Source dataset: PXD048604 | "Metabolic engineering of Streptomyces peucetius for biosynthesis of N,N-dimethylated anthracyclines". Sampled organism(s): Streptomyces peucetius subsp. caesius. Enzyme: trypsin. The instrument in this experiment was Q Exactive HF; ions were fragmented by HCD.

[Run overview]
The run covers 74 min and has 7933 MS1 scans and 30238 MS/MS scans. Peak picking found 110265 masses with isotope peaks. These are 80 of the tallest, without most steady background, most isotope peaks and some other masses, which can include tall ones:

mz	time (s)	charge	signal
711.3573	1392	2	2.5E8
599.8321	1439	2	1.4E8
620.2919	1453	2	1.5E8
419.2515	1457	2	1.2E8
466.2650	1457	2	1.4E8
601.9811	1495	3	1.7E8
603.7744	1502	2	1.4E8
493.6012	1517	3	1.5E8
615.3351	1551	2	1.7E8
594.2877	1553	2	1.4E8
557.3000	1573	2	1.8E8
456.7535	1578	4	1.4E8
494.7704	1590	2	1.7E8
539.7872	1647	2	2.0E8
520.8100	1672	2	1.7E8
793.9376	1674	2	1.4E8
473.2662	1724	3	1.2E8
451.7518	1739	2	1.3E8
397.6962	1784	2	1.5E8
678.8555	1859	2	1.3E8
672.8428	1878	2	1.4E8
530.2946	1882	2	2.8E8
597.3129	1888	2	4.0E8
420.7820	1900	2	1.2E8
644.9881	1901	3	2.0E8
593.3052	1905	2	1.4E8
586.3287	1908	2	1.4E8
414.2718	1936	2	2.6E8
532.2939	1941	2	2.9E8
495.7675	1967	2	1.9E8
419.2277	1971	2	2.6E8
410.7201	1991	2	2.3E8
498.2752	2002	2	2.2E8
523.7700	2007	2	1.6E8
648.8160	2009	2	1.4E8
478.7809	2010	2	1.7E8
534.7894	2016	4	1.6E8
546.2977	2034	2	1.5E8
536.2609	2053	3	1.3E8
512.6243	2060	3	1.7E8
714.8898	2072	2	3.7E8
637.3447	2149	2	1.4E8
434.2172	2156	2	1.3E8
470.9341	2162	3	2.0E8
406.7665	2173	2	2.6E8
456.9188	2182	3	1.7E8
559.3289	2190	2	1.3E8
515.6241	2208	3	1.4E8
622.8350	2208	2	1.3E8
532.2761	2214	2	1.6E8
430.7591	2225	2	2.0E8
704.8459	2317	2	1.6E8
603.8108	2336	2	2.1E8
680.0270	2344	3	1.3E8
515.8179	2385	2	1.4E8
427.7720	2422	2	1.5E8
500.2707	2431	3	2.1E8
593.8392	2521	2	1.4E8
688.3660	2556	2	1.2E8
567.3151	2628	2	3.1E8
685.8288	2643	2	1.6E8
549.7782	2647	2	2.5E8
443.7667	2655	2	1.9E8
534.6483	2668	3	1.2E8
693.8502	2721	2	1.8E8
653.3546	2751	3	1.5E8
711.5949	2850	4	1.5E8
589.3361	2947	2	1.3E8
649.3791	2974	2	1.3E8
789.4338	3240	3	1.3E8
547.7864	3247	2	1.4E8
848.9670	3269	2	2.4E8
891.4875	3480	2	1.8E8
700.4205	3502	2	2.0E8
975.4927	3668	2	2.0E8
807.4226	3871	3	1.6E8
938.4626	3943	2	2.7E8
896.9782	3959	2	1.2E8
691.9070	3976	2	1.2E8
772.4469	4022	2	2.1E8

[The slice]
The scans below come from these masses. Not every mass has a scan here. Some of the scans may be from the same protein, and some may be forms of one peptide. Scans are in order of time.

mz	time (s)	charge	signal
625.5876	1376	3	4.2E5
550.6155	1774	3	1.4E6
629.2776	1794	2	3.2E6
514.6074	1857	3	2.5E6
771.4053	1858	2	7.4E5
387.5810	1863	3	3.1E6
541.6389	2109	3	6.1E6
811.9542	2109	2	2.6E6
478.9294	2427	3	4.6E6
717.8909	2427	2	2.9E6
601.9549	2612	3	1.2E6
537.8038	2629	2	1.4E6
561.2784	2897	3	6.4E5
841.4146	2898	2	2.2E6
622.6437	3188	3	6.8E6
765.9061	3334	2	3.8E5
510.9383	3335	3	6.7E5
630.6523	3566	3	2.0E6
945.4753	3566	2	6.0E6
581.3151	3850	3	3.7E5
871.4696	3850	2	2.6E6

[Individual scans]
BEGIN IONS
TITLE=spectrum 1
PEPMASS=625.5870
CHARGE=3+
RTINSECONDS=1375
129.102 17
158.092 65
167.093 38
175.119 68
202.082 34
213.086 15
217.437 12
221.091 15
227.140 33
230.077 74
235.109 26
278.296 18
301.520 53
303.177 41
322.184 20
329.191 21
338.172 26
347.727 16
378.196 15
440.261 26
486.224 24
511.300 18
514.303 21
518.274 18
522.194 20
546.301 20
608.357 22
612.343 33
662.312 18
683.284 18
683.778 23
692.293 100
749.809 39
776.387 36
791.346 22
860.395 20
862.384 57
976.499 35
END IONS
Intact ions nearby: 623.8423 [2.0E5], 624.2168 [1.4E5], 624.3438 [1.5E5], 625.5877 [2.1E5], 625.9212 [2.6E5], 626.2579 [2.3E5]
Annotation: no ion series assigned
Putative IDs: not identified

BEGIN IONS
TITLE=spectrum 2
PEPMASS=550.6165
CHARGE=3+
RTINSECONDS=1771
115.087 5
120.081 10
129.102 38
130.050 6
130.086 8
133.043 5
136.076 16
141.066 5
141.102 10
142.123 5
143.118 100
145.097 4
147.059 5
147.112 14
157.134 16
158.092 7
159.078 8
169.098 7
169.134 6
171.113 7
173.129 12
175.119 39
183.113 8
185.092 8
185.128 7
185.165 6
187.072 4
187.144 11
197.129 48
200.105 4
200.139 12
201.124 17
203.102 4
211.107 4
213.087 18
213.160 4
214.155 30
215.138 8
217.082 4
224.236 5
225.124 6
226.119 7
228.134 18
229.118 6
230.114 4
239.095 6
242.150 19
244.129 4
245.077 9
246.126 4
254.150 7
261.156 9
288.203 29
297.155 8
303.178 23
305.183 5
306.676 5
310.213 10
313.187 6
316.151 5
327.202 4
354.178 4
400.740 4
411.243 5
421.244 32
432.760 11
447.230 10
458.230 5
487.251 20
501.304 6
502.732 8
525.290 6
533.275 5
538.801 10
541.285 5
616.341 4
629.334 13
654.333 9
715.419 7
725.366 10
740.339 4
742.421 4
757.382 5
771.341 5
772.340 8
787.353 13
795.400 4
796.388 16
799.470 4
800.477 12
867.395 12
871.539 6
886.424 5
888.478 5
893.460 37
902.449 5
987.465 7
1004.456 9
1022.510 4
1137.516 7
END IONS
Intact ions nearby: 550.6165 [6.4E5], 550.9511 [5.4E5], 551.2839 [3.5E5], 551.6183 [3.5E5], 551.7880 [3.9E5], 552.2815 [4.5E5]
Annotation: y_1 = 175.119, y_3 = 411.243, y_4 = 525.290, y_5 = 654.333, y_6 = 725.366, y_8 = 893.460, y_8 2+ = 447.230, y_9 = 1022.510, y_10 = 1137.516, b_1 = 171.113, b_2 = 242.150, b_3 = 313.187, b_7 = 757.382, y_1-NH3 = 158.092, y_6-H2O 2+ = 354.178, a_1 = 143.118, a_2 = 214.155, AAS internal = 230.114, SLD internal = 316.151
Putative IDs:
1. [+57.0215]-LAASLDEPAAENHVR (strong)

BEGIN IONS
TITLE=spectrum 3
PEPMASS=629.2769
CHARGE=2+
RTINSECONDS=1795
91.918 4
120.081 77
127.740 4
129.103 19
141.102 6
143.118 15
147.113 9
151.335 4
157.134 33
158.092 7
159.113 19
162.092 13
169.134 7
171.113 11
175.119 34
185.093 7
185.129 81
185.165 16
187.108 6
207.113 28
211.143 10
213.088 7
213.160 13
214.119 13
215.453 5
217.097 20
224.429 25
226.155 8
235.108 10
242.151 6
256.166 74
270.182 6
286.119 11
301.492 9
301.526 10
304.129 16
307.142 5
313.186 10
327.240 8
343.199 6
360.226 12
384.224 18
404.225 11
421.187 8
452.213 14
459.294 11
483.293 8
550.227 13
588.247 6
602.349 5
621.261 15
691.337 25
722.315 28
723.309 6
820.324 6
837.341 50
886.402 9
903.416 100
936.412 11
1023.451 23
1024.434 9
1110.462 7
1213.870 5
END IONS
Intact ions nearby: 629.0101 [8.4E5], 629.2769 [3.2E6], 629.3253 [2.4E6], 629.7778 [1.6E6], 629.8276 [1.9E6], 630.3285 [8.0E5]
Annotation: y_1 = 175.119, y_3 = 421.187, y_4 = 550.227, y_5 = 621.261, y_6 = 722.315, y_7 = 837.341, y_8 = 936.412, y_9 = 1023.451, y_10 = 1110.462, b_2 = 235.108, y_1-NH3 = 158.092, y_7-NH3 = 820.324, b_2-H2O = 217.097, b_3-H2O = 304.129, a_2 = 207.113, immonium F = 120.081
Putative IDs:
1. FSSVDTAEMDR (very strong)

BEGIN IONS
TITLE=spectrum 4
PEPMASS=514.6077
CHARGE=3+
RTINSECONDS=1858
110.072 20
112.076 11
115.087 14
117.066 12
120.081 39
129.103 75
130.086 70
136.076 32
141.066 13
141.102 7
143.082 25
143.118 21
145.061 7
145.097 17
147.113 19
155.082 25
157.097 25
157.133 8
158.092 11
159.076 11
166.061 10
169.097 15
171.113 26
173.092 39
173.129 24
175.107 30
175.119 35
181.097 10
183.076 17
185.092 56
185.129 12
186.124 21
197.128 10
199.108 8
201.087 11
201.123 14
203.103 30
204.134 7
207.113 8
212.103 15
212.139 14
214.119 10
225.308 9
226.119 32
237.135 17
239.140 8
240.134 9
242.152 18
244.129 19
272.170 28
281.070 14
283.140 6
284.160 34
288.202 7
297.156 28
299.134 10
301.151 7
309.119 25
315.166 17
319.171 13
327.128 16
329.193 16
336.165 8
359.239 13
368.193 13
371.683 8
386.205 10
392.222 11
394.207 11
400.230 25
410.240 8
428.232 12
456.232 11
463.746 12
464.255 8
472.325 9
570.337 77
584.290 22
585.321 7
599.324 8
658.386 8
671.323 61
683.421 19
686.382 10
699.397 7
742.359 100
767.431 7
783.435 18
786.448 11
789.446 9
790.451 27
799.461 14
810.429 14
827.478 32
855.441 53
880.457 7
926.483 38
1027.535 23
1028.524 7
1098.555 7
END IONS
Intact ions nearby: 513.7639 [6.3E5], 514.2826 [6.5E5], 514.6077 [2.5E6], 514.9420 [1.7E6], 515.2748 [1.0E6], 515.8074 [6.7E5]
Annotation: y_1 = 175.119, y_3 = 319.171, y_4 = 456.232, y_6 = 584.290, y_7 = 671.323, y_7 2+ = 336.165, y_8 = 742.359, y_8 2+ = 371.683, y_9 = 855.441, y_10 = 926.483, y_10 2+ = 463.746, y_11 = 1027.535, y_12 = 1098.555, b_2 = 203.103, y_1-NH3 = 158.092, b_2-H2O = 185.092, b_3-H2O = 284.160, a_2 = 175.107, AAA internal = 214.119, AAT-H2O internal = 226.119, VAA internal = 242.152, AAT internal = 244.129, AAAT internal = 315.166, immonium H = 110.072
Putative IDs:
1. TTVAAATALASAGHGSR (very strong)

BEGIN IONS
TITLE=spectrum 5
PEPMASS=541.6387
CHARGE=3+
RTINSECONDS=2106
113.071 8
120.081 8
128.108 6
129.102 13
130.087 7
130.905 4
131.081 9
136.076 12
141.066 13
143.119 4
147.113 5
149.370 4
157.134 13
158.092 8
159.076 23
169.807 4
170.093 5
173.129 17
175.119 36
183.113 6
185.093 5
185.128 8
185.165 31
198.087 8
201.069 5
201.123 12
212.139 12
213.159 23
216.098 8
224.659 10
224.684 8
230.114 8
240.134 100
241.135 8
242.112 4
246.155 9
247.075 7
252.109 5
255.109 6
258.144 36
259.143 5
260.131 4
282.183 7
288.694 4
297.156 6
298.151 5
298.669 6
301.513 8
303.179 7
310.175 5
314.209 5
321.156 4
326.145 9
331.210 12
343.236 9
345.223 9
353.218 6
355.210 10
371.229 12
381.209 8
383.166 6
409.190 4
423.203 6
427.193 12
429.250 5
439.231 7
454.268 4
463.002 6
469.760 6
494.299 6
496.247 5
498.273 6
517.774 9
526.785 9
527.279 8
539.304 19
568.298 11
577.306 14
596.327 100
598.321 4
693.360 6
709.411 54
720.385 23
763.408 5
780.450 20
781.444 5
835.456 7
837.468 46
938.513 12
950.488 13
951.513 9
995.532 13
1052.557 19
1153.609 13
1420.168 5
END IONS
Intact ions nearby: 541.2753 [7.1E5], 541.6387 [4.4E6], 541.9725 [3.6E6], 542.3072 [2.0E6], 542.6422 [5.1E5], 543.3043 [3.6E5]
Annotation: y_1 = 175.119, y_2 = 246.155, y_3 = 345.223, y_5 = 539.304, y_6 = 596.327, y_6 2+ = 298.669, y_7 = 709.411, y_7 2+ = 355.210, y_8 = 780.450, y_9 = 837.468, y_10 = 938.513, y_10 2+ = 469.760, y_11 = 995.532, y_11 2+ = 498.273, y_12 = 1052.557, y_12 2+ = 526.785, y_13 = 1153.609, y_13 2+ = 577.306, b_2 = 159.076, b_3 = 258.144, b_4 = 371.229, y_1-NH3 = 158.092, y_12-H2O 2+ = 517.774, y_13-H2O 2+ = 568.298, b_2-H2O = 141.066, b_3-H2O = 240.134, b_4-H2O = 353.218, a_2 = 131.081, a_4 = 343.236, AL-CO internal = 157.134, TV-CO internal = 173.129, TV-H2O internal = 183.113, AL internal = 185.128, VL-CO internal = 185.165, TGG-H2O internal = 198.087, TV internal = 201.123, VL internal = 213.159, TGG internal = 216.098, TGA internal = 230.114, GGH internal = 252.109, TVL internal = 314.209, b_3-H2O M+1 = 241.135
Putative IDs:
1. GTVLVTGGTGALGGHVAR (very strong)

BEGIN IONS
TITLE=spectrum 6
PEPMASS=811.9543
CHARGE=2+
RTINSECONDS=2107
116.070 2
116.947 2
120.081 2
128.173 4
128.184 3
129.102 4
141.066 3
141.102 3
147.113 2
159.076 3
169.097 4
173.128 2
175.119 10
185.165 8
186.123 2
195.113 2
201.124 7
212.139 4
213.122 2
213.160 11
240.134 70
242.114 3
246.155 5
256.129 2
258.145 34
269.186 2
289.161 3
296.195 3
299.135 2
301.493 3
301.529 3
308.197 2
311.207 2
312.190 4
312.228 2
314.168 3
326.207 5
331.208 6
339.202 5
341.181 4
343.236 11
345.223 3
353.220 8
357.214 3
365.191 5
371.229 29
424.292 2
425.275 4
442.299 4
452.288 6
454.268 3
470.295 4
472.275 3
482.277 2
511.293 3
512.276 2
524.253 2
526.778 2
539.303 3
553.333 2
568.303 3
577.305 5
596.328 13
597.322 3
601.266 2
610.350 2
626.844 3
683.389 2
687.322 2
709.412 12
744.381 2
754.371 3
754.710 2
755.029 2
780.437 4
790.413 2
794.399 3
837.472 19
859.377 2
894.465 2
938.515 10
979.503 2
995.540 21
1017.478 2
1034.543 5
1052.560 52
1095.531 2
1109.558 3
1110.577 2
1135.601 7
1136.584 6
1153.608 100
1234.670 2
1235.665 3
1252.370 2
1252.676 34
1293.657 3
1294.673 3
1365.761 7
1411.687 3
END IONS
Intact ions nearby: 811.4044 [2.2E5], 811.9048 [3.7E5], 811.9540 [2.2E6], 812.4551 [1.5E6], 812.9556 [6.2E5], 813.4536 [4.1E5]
The same neutral mass as scan 5, in a different charge state and at about the same time. Recurring here: that scan's y_8, y_9, y_10, y_11, y_12, y_12 2+, y_13 and y_13 2+.
Annotation: y_1 = 175.119, y_2 = 246.155, y_3 = 345.223, y_4 = 482.277, y_5 = 539.303, y_6 = 596.328, y_7 = 709.412, y_8 = 780.437, y_9 = 837.472, y_10 = 938.515, y_11 = 995.540, y_12 = 1052.560, y_12 2+ = 526.778, y_13 = 1153.608, y_13 2+ = 577.305, y_14 = 1252.676, y_14 2+ = 626.844, y_15 = 1365.761, y_15 2+ = 683.389, b_2 = 159.076, b_3 = 258.145, b_4 = 371.229, b_5 = 470.295, y_12-H2O = 1034.543, y_13-H2O = 1135.601, y_13-NH3 = 1136.584, y_13-H2O 2+ = 568.303, y_14-H2O = 1234.670, y_14-NH3 = 1235.665, b_2-H2O = 141.066, b_3-H2O = 240.134, b_4-H2O = 353.220, b_5-H2O = 452.288, b_6-H2O = 553.333, b_7-H2O = 610.350, a_4 = 343.236, TV-CO internal = 173.128, VL-CO internal = 185.165, TV internal = 201.124, VL internal = 213.160, VLV internal = 312.228, LGGH internal = 365.191
Putative IDs:
1. GTVLVTGGTGALGGHVAR (very strong)

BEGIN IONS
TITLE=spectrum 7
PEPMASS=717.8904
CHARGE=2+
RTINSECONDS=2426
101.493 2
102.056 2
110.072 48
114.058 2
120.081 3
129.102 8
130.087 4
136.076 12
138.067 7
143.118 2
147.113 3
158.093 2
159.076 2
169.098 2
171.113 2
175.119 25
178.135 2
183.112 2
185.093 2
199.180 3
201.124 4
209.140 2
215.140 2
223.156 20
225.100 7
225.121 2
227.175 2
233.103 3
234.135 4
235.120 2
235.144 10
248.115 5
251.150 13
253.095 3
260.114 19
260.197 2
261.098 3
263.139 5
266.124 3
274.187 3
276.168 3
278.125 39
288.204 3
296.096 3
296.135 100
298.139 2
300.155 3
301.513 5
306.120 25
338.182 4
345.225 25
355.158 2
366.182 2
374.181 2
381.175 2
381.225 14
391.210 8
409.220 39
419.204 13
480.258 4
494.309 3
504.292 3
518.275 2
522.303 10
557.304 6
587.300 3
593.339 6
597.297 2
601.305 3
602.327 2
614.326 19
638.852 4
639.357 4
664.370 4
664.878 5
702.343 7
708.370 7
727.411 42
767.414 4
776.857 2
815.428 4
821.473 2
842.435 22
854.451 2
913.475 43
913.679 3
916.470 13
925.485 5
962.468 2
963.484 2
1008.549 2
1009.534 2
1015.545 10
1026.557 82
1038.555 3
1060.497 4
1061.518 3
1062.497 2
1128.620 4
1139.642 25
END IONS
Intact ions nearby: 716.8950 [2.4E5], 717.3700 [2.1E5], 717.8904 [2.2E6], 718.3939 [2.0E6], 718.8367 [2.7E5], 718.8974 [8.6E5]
Annotation: y_1 = 175.119, y_2 = 274.187, y_3 = 345.225, y_5 = 557.304, y_6 = 614.326, y_7 = 727.411, y_8 = 842.435, y_9 = 913.475, y_10 = 1026.557, y_11 = 1139.642, y_12 2+ = 638.852, b_2 = 159.076, b_3 = 296.135, b_4 = 409.220, b_5 = 522.303, b_6 = 593.339, b_7 = 708.370, y_1-NH3 = 158.093, y_6-NH3 = 597.297, y_10-H2O = 1008.549, y_10-NH3 = 1009.534, b_3-H2O = 278.125, b_4-H2O = 391.210, b_5-H2O = 504.292, a_4 = 381.225, a_5 = 494.309, LG-CO internal = 143.118, LG internal = 171.113, IL-CO internal = 199.180, HI-CO internal = 223.156, SH internal = 225.100, IL internal = 227.175, HI internal = 251.150, LAD internal = 300.155, SHI internal = 338.182, immonium H = 110.072, y_12 2+ M+1 = 639.357
Putative IDs:
1. ASHILADLGPDAVR (very strong)

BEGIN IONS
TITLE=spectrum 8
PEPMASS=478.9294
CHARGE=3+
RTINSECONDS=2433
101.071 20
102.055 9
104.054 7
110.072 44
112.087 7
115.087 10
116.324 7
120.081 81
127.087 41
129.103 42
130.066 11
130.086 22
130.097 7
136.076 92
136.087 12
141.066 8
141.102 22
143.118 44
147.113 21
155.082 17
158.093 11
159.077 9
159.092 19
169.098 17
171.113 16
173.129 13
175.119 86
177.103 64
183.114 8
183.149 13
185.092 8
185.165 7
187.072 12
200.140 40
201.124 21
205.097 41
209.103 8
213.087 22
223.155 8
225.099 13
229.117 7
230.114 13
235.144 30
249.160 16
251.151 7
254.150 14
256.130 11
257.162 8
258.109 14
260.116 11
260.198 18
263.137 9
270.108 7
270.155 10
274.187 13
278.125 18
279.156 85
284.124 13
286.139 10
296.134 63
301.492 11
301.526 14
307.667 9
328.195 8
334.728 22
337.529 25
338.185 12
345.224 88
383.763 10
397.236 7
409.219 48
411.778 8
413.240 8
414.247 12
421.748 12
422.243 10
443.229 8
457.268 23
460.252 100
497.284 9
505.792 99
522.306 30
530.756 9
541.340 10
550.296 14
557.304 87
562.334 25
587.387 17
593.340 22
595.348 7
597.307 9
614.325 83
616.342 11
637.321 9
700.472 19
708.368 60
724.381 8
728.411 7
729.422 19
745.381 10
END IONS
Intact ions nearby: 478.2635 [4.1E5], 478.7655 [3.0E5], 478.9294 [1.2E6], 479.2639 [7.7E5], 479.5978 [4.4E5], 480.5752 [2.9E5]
The same neutral mass as scan 7, at another charge and at about the same time. The peaks in common include scan 7's b_5, b_6, b_7, y_1, y_2, y_3, y_5 and y_6.
Annotation: y_1 = 175.119, y_2 = 274.187, y_3 = 345.224, y_4 = 460.252, y_5 = 557.304, y_5 2+ = 279.156, y_6 = 614.325, y_6 2+ = 307.667, b_2 = 159.077, b_3 = 296.134, b_4 = 409.219, b_5 = 522.306, b_6 = 593.340, b_7 = 708.368, y_1-NH3 = 158.093, y_2-NH3 = 257.162, y_3-NH3 = 328.195, y_4-NH3 = 443.229, b_2-H2O = 141.066, b_3-H2O = 278.125, GPD internal = 270.108, PDA internal = 284.124, DLG internal = 286.139, ILAD internal = 413.240, immonium H = 110.072, immonium R-NH3 = 112.087
Putative IDs:
1. ASHILADLGPDAVR (very strong)

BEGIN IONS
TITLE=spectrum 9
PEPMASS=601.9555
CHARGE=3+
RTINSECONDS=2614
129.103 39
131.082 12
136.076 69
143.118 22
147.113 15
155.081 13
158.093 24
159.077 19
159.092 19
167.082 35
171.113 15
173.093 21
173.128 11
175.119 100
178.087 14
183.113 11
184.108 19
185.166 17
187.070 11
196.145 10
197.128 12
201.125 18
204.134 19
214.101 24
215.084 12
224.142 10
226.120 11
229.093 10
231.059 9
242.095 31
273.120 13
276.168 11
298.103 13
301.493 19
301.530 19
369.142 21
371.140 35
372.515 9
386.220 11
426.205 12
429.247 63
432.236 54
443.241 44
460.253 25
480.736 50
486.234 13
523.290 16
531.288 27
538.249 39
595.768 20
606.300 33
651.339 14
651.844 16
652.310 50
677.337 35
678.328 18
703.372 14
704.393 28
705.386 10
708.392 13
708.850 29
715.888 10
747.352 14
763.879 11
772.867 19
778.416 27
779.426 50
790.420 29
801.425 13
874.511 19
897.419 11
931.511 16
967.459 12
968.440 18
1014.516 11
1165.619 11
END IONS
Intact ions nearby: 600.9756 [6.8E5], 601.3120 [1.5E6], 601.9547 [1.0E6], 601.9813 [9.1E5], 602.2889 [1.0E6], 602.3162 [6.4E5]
Annotation: y_1 = 175.119, y_3 = 432.236, y_6 = 747.352, y_8 2+ = 480.736, y_9 2+ = 538.249, y_10 2+ = 595.768, y_11 2+ = 652.310, y_12 2+ = 708.850, y_13 2+ = 772.867, y_1-NH3 = 158.093, y_13-H2O 2+ = 763.879, b_2-H2O = 242.095, b_3-NH3 = 371.140, immonium W = 159.092
Putative IDs:
1. QMQLLDDGRAEDWAR (very strong)
Protein: Daunorubicin biosynthesis enzyme (dpsH, Q9ZAT9)

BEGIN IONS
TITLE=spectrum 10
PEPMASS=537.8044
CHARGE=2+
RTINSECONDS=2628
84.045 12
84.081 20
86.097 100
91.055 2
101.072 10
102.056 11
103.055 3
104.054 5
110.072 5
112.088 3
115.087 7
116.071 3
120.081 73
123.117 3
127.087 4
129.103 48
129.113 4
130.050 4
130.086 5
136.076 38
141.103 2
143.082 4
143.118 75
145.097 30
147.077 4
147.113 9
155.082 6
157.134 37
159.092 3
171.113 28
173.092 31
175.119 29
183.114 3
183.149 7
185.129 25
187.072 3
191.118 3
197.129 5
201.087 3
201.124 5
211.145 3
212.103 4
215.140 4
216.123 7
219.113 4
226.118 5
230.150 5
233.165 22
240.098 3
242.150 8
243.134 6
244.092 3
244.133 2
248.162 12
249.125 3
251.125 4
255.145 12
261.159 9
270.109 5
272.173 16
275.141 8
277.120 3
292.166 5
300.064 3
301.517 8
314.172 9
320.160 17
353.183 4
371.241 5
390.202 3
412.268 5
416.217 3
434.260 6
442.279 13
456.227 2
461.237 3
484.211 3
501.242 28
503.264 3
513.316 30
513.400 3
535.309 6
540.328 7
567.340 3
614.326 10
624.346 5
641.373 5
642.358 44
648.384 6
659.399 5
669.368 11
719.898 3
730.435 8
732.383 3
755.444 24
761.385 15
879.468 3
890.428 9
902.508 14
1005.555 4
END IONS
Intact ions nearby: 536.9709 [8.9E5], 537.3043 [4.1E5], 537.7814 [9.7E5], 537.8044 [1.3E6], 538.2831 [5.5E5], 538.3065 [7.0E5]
Annotation: y_1 = 175.119, y_2 = 272.173, y_3 = 371.241, y_4 = 442.279, y_5 = 513.316, y_6 = 642.358, y_7 = 755.444, y_8 = 902.508, b_2 = 173.092, b_3 = 320.160, y_2-NH3 = 255.145, y_6-H2O = 624.346, b_2-H2O = 155.082, a_2 = 145.097, a_3 = 292.166, AAV internal = 242.150, LEA internal = 314.172, FLE internal = 390.202, AFLE internal = 461.237, immonium E-H2O = 84.045, immonium L/I = 86.097, immonium E = 102.056, immonium R-NH3 = 112.088, immonium F = 120.081, immonium R = 129.113
Putative IDs:
1. TAFLEAAVPR (very strong)

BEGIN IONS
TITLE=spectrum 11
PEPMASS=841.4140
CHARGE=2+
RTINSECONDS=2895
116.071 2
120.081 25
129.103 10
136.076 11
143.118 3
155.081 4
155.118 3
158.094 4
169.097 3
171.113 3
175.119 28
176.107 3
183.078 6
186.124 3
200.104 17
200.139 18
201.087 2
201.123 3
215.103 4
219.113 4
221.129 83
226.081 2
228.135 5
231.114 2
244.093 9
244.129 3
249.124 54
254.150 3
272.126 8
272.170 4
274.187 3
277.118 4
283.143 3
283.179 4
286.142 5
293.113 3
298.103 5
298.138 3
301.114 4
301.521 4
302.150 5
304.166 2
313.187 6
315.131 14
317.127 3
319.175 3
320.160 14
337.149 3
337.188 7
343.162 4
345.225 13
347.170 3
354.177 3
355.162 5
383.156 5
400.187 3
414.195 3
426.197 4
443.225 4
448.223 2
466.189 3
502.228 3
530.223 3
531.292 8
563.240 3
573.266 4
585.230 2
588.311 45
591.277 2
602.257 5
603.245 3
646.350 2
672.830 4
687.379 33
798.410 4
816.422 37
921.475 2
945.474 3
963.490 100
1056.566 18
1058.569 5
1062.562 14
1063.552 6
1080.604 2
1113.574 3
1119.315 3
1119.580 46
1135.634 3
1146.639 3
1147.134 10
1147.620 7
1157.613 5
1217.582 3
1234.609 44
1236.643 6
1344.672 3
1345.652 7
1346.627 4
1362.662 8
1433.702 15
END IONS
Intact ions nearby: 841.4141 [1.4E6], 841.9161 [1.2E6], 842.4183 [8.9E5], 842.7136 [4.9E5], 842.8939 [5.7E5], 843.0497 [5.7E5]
Annotation: y_1 = 175.119, y_2 = 274.187, y_3 = 345.225, y_5 = 531.292, y_6 = 588.311, y_7 = 687.379, y_8 = 816.422, y_9 = 963.490, y_10 = 1062.562, y_11 = 1119.580, y_12 = 1234.609, y_13 = 1362.662, y_14 = 1433.702, b_2 = 249.124, b_3 = 320.160, b_4 = 448.223, y_1-NH3 = 158.094, y_8-H2O = 798.410, y_9-H2O = 945.474, y_12-NH3 = 1217.582, y_13-H2O 2+ = 672.830, b_2-H2O = 231.114, b_3-H2O = 302.150, b_6-H2O = 602.257, b_6-NH3 = 603.245, a_2 = 221.129, AV-CO internal = 143.118, AV internal = 171.113, EA-H2O internal = 183.078, AQ internal = 200.104, EA internal = 201.087, FA internal = 219.113, QD internal = 244.093, DGV internal = 272.126, FE internal = 277.118, EVG internal = 286.142, QDG internal = 301.114, GVF internal = 304.166, AQD internal = 315.131, EVGG internal = 343.162, FAQ internal = 347.170, immonium F = 120.081
Putative IDs:
1. TFAQDGVFEVGGEAVR (very strong)
Protein: Daunorubicin biosynthesis enzyme (dpsH, Q9ZAT9)

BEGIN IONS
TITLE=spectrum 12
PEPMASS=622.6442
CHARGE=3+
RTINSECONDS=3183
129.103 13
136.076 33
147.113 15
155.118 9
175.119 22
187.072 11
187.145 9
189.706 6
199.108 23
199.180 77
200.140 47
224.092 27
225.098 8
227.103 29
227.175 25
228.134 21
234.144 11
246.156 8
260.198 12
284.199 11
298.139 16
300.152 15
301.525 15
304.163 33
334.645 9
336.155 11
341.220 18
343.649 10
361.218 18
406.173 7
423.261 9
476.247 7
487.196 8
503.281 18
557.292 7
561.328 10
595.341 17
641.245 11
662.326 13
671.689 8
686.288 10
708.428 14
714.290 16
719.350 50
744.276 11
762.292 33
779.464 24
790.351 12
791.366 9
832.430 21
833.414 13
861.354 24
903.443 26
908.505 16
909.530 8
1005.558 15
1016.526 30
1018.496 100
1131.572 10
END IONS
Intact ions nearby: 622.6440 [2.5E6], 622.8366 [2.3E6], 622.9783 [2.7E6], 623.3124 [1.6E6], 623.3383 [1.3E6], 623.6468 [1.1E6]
Annotation: y_1 = 147.113, y_2 = 260.198, y_3 = 423.261, y_5 = 595.341, y_6 = 708.428, y_7 = 779.464, y_8 = 908.505, y_9 = 1005.558, y_9 2+ = 503.281, b_4 = 487.196, b_7 = 762.292, b_8 = 861.354, y_1-H2O = 129.103, b_7-H2O = 744.276, PEA internal = 298.139, TAY internal = 336.155, immonium Y = 136.076
Putative IDs:
1. YGEHSGMVPEALTAYIK (very strong)

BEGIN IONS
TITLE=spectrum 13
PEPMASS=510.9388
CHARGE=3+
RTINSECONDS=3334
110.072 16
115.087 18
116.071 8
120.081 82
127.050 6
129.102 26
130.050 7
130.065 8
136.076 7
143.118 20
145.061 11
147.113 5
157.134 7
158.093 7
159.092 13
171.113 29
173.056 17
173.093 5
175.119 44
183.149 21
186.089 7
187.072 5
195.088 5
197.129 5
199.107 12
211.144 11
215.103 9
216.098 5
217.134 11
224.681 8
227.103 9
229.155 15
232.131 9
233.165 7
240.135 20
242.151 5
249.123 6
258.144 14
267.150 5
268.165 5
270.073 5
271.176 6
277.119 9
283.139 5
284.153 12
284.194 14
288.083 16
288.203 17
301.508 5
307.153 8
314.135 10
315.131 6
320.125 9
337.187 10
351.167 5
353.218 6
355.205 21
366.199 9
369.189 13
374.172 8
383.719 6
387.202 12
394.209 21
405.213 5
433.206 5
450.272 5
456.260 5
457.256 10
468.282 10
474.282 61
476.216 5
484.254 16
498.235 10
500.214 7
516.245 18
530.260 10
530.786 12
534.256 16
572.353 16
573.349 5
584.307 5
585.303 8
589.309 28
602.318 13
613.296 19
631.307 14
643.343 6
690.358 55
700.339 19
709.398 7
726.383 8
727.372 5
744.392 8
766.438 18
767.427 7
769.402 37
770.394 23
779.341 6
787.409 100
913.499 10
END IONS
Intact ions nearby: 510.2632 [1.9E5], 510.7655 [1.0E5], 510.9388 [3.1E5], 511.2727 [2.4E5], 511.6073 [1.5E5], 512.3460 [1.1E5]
Annotation: y_1 = 175.119, y_2 = 288.203, y_3 = 474.282, y_4 = 589.309, y_5 = 690.358, y_6 = 787.409, y_6 2+ = 394.209, b_2 = 258.144, b_3 = 405.213, b_4 = 534.256, b_5 = 631.307, b_6 = 744.392, y_1-NH3 = 158.093, y_2-NH3 = 271.176, y_3-NH3 = 457.256, y_6-H2O = 769.402, b_2-H2O = 240.135, b_3-H2O = 387.202, b_4-H2O = 516.245, b_5-H2O = 613.296, b_5-H2O 2+ = 307.153, b_6-H2O = 726.383, b_6-NH3 = 727.372, PT-CO internal = 171.113, PL-CO internal = 183.149, PT internal = 199.107, PL internal = 211.144, EP internal = 227.103, FE-CO internal = 249.123, FE internal = 277.119, PTD internal = 314.135, FEP internal = 374.172, PTDW internal = 500.214, immonium F = 120.081, immonium W = 159.092
Putative IDs:
1. EKFEPLPTDWLR (very strong)

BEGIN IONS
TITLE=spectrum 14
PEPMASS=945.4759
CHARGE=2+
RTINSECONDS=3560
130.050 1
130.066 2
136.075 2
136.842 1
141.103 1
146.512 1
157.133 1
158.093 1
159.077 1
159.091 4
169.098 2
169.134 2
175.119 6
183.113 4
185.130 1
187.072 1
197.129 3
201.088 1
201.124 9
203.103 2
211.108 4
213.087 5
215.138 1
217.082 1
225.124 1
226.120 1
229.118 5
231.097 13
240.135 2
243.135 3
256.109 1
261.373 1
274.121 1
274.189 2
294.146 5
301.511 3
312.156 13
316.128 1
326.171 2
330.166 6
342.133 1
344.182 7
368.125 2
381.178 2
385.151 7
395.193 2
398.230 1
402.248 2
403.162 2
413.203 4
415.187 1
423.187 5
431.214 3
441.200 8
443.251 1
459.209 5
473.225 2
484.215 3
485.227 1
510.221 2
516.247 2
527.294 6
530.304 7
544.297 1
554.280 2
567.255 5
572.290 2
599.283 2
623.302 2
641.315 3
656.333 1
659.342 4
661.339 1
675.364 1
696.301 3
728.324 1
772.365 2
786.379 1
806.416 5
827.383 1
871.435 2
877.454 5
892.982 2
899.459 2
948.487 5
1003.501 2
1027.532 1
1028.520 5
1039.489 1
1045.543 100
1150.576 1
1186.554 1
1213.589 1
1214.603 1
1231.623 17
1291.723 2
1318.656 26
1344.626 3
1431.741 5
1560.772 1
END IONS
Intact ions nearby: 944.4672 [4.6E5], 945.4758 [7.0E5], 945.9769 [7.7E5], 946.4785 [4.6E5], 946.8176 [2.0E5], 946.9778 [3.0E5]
Annotation: y_1 = 175.119, y_2 = 274.189, y_3 = 402.248, y_4 = 530.304, y_5 = 659.342, y_6 = 806.416, y_7 = 877.454, y_8 = 948.487, y_9 = 1045.543, y_11 = 1318.656, y_12 = 1431.741, y_13 = 1560.772, b_2 = 229.118, b_3 = 330.166, b_4 = 459.209, b_5 = 572.290, y_1-NH3 = 158.093, y_9-H2O = 1027.532, y_9-NH3 = 1028.520, y_10-NH3 = 1214.603, b_2-H2O = 211.108, b_3-H2O = 312.156, b_4-H2O = 441.200, b_5-H2O = 554.280, b_6-H2O = 641.315, b_11-H2O = 1213.589, a_2 = 201.124, a_4 = 431.214, a_5 = 544.297, PA-CO internal = 141.103, PA internal = 169.098, TE-CO internal = 203.103, TE-H2O internal = 213.087, EL-CO internal = 215.138, EL-H2O internal = 225.124, TE internal = 231.097, PAA internal = 240.135, EL internal = 243.135, SW-H2O internal = 256.109, SW internal = 274.121, TEL-H2O internal = 326.171, TEL internal = 344.182, VTEL internal = 443.251, ELSW internal = 516.247, immonium W = 159.091
Putative IDs:
1. EVTELSWPAAFEQQVR (very strong)

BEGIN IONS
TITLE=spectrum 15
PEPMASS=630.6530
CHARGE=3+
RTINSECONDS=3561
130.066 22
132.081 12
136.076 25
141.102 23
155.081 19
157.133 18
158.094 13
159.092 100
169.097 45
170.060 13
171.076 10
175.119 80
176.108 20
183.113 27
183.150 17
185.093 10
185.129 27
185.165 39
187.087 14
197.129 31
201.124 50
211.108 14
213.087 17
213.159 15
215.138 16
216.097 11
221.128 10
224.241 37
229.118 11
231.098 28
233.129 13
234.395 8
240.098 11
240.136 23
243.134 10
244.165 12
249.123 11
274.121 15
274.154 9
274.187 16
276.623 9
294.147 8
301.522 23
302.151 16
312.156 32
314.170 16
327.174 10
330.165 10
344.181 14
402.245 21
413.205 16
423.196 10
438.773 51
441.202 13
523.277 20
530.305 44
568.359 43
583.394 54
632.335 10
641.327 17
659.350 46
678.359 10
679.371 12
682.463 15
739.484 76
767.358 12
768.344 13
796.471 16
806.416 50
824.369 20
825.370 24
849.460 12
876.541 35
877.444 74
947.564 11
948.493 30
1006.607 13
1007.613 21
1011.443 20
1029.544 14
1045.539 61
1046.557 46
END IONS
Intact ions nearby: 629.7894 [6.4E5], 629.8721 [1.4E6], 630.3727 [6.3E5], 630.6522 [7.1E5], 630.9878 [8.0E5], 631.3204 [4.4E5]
Same neutral mass as scan 14, at another charge and at about the same time. The peaks in common include scan 14's y_2, y_3, y_4, y_5, y_6, y_7, y_8 and y_9.
Annotation: y_1 = 175.119, y_2 = 274.187, y_3 = 402.245, y_4 = 530.305, y_5 = 659.350, y_6 = 806.416, y_7 = 877.444, y_8 = 948.493, y_9 = 1045.539, y_9 2+ = 523.277, b_2 = 229.118, b_3 = 330.165, y_1-NH3 = 158.094, y_5-H2O = 641.327, b_2-H2O = 211.108, b_3-H2O = 312.156, b_4-H2O = 441.202, a_2 = 201.124, PAA internal = 240.136, TEL internal = 344.181, immonium W = 159.092
Putative IDs:
1. EVTELSWPAAFEQQVR (very strong)

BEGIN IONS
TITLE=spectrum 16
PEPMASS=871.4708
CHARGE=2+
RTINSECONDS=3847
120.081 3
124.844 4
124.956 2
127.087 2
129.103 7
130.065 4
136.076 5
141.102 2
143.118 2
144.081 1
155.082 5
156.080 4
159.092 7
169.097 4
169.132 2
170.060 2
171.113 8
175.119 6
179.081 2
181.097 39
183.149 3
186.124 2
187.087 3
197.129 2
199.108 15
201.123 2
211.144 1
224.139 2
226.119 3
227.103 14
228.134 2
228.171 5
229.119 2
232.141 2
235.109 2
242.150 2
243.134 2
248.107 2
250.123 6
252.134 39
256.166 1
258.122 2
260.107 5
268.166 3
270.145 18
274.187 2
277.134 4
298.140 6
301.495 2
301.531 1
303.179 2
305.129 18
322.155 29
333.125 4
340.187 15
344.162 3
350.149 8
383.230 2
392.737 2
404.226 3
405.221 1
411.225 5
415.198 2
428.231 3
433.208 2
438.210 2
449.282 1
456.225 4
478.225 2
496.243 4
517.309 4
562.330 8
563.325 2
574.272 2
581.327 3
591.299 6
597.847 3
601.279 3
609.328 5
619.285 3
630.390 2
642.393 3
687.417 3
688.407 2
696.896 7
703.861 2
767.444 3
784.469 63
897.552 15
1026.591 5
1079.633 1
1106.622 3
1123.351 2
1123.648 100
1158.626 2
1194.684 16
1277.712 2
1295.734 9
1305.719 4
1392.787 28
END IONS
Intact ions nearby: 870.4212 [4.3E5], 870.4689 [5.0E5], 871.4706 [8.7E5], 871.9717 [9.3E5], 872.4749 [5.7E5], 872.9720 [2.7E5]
Annotation: y_1 = 175.119, y_2 = 232.141, y_3 = 303.179, y_4 = 404.226, y_5 = 517.309, y_6 = 630.390, y_7 = 687.417, y_8 = 784.469, y_8 2+ = 392.737, y_9 = 897.552, y_9 2+ = 449.282, y_10 = 1026.591, y_11 = 1123.648, y_11 2+ = 562.330, y_12 = 1194.684, y_12 2+ = 597.847, y_13 = 1295.734, y_14 = 1392.787, y_14 2+ = 696.896, b_2 = 350.149, b_5 = 619.285, y_8-NH3 = 767.444, y_11-NH3 = 1106.622, y_13-H2O = 1277.712, b_5-H2O = 601.279, a_2 = 322.155, PG-CO internal = 127.087, AP-CO internal = 141.102, GL-CO internal = 143.118, PG internal = 155.082, AP internal = 169.097, GL internal = 171.113, PT-H2O internal = 181.097, LP-CO internal = 183.149, PT internal = 199.108, LP internal = 211.144, PE internal = 227.103, EL internal = 243.134, PTA-H2O internal = 252.134, LPG internal = 268.166, PTA internal = 270.145, APE internal = 298.140, PEL internal = 340.187, APEL internal = 411.225, YPTA internal = 433.208, PTAPE internal = 496.243, PTAPEL internal = 609.328, immonium Y = 136.076, immonium W = 159.092
Putative IDs:
1. WYPTAPELPGLLTAGR (very strong)

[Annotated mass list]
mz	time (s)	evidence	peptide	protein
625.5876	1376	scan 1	no label	-
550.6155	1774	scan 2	[+57.0215]-LAASLDEPAAENHVR	-
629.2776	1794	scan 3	FSSVDTAEMDR	-
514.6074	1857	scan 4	TTVAAATALASAGHGSR	-
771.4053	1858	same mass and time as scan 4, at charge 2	TTVAAATALASAGHGSR	-
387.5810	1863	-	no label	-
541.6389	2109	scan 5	GTVLVTGGTGALGGHVAR	-
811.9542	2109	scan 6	GTVLVTGGTGALGGHVAR	-
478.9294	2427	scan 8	ASHILADLGPDAVR	-
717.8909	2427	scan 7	ASHILADLGPDAVR	-
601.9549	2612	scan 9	QMQLLDDGRAEDWAR	dpsH
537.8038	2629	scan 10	TAFLEAAVPR	-
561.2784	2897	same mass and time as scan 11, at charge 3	TFAQDGVFEVGGEAVR	dpsH
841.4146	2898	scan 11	TFAQDGVFEVGGEAVR	dpsH
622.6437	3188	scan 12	YGEHSGMVPEALTAYIK	-
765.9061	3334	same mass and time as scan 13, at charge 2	EKFEPLPTDWLR	-
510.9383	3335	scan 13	EKFEPLPTDWLR	-
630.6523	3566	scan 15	EVTELSWPAAFEQQVR	-
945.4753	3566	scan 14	EVTELSWPAAFEQQVR	-
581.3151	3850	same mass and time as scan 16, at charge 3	WYPTAPELPGLLTAGR	-
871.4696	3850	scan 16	WYPTAPELPGLLTAGR	-

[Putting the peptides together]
- Scans 9 and 11: 2 peptides of Daunorubicin biosynthesis enzyme (dpsH, Q9ZAT9). These scans cover residues 76-106 of its 194 residues.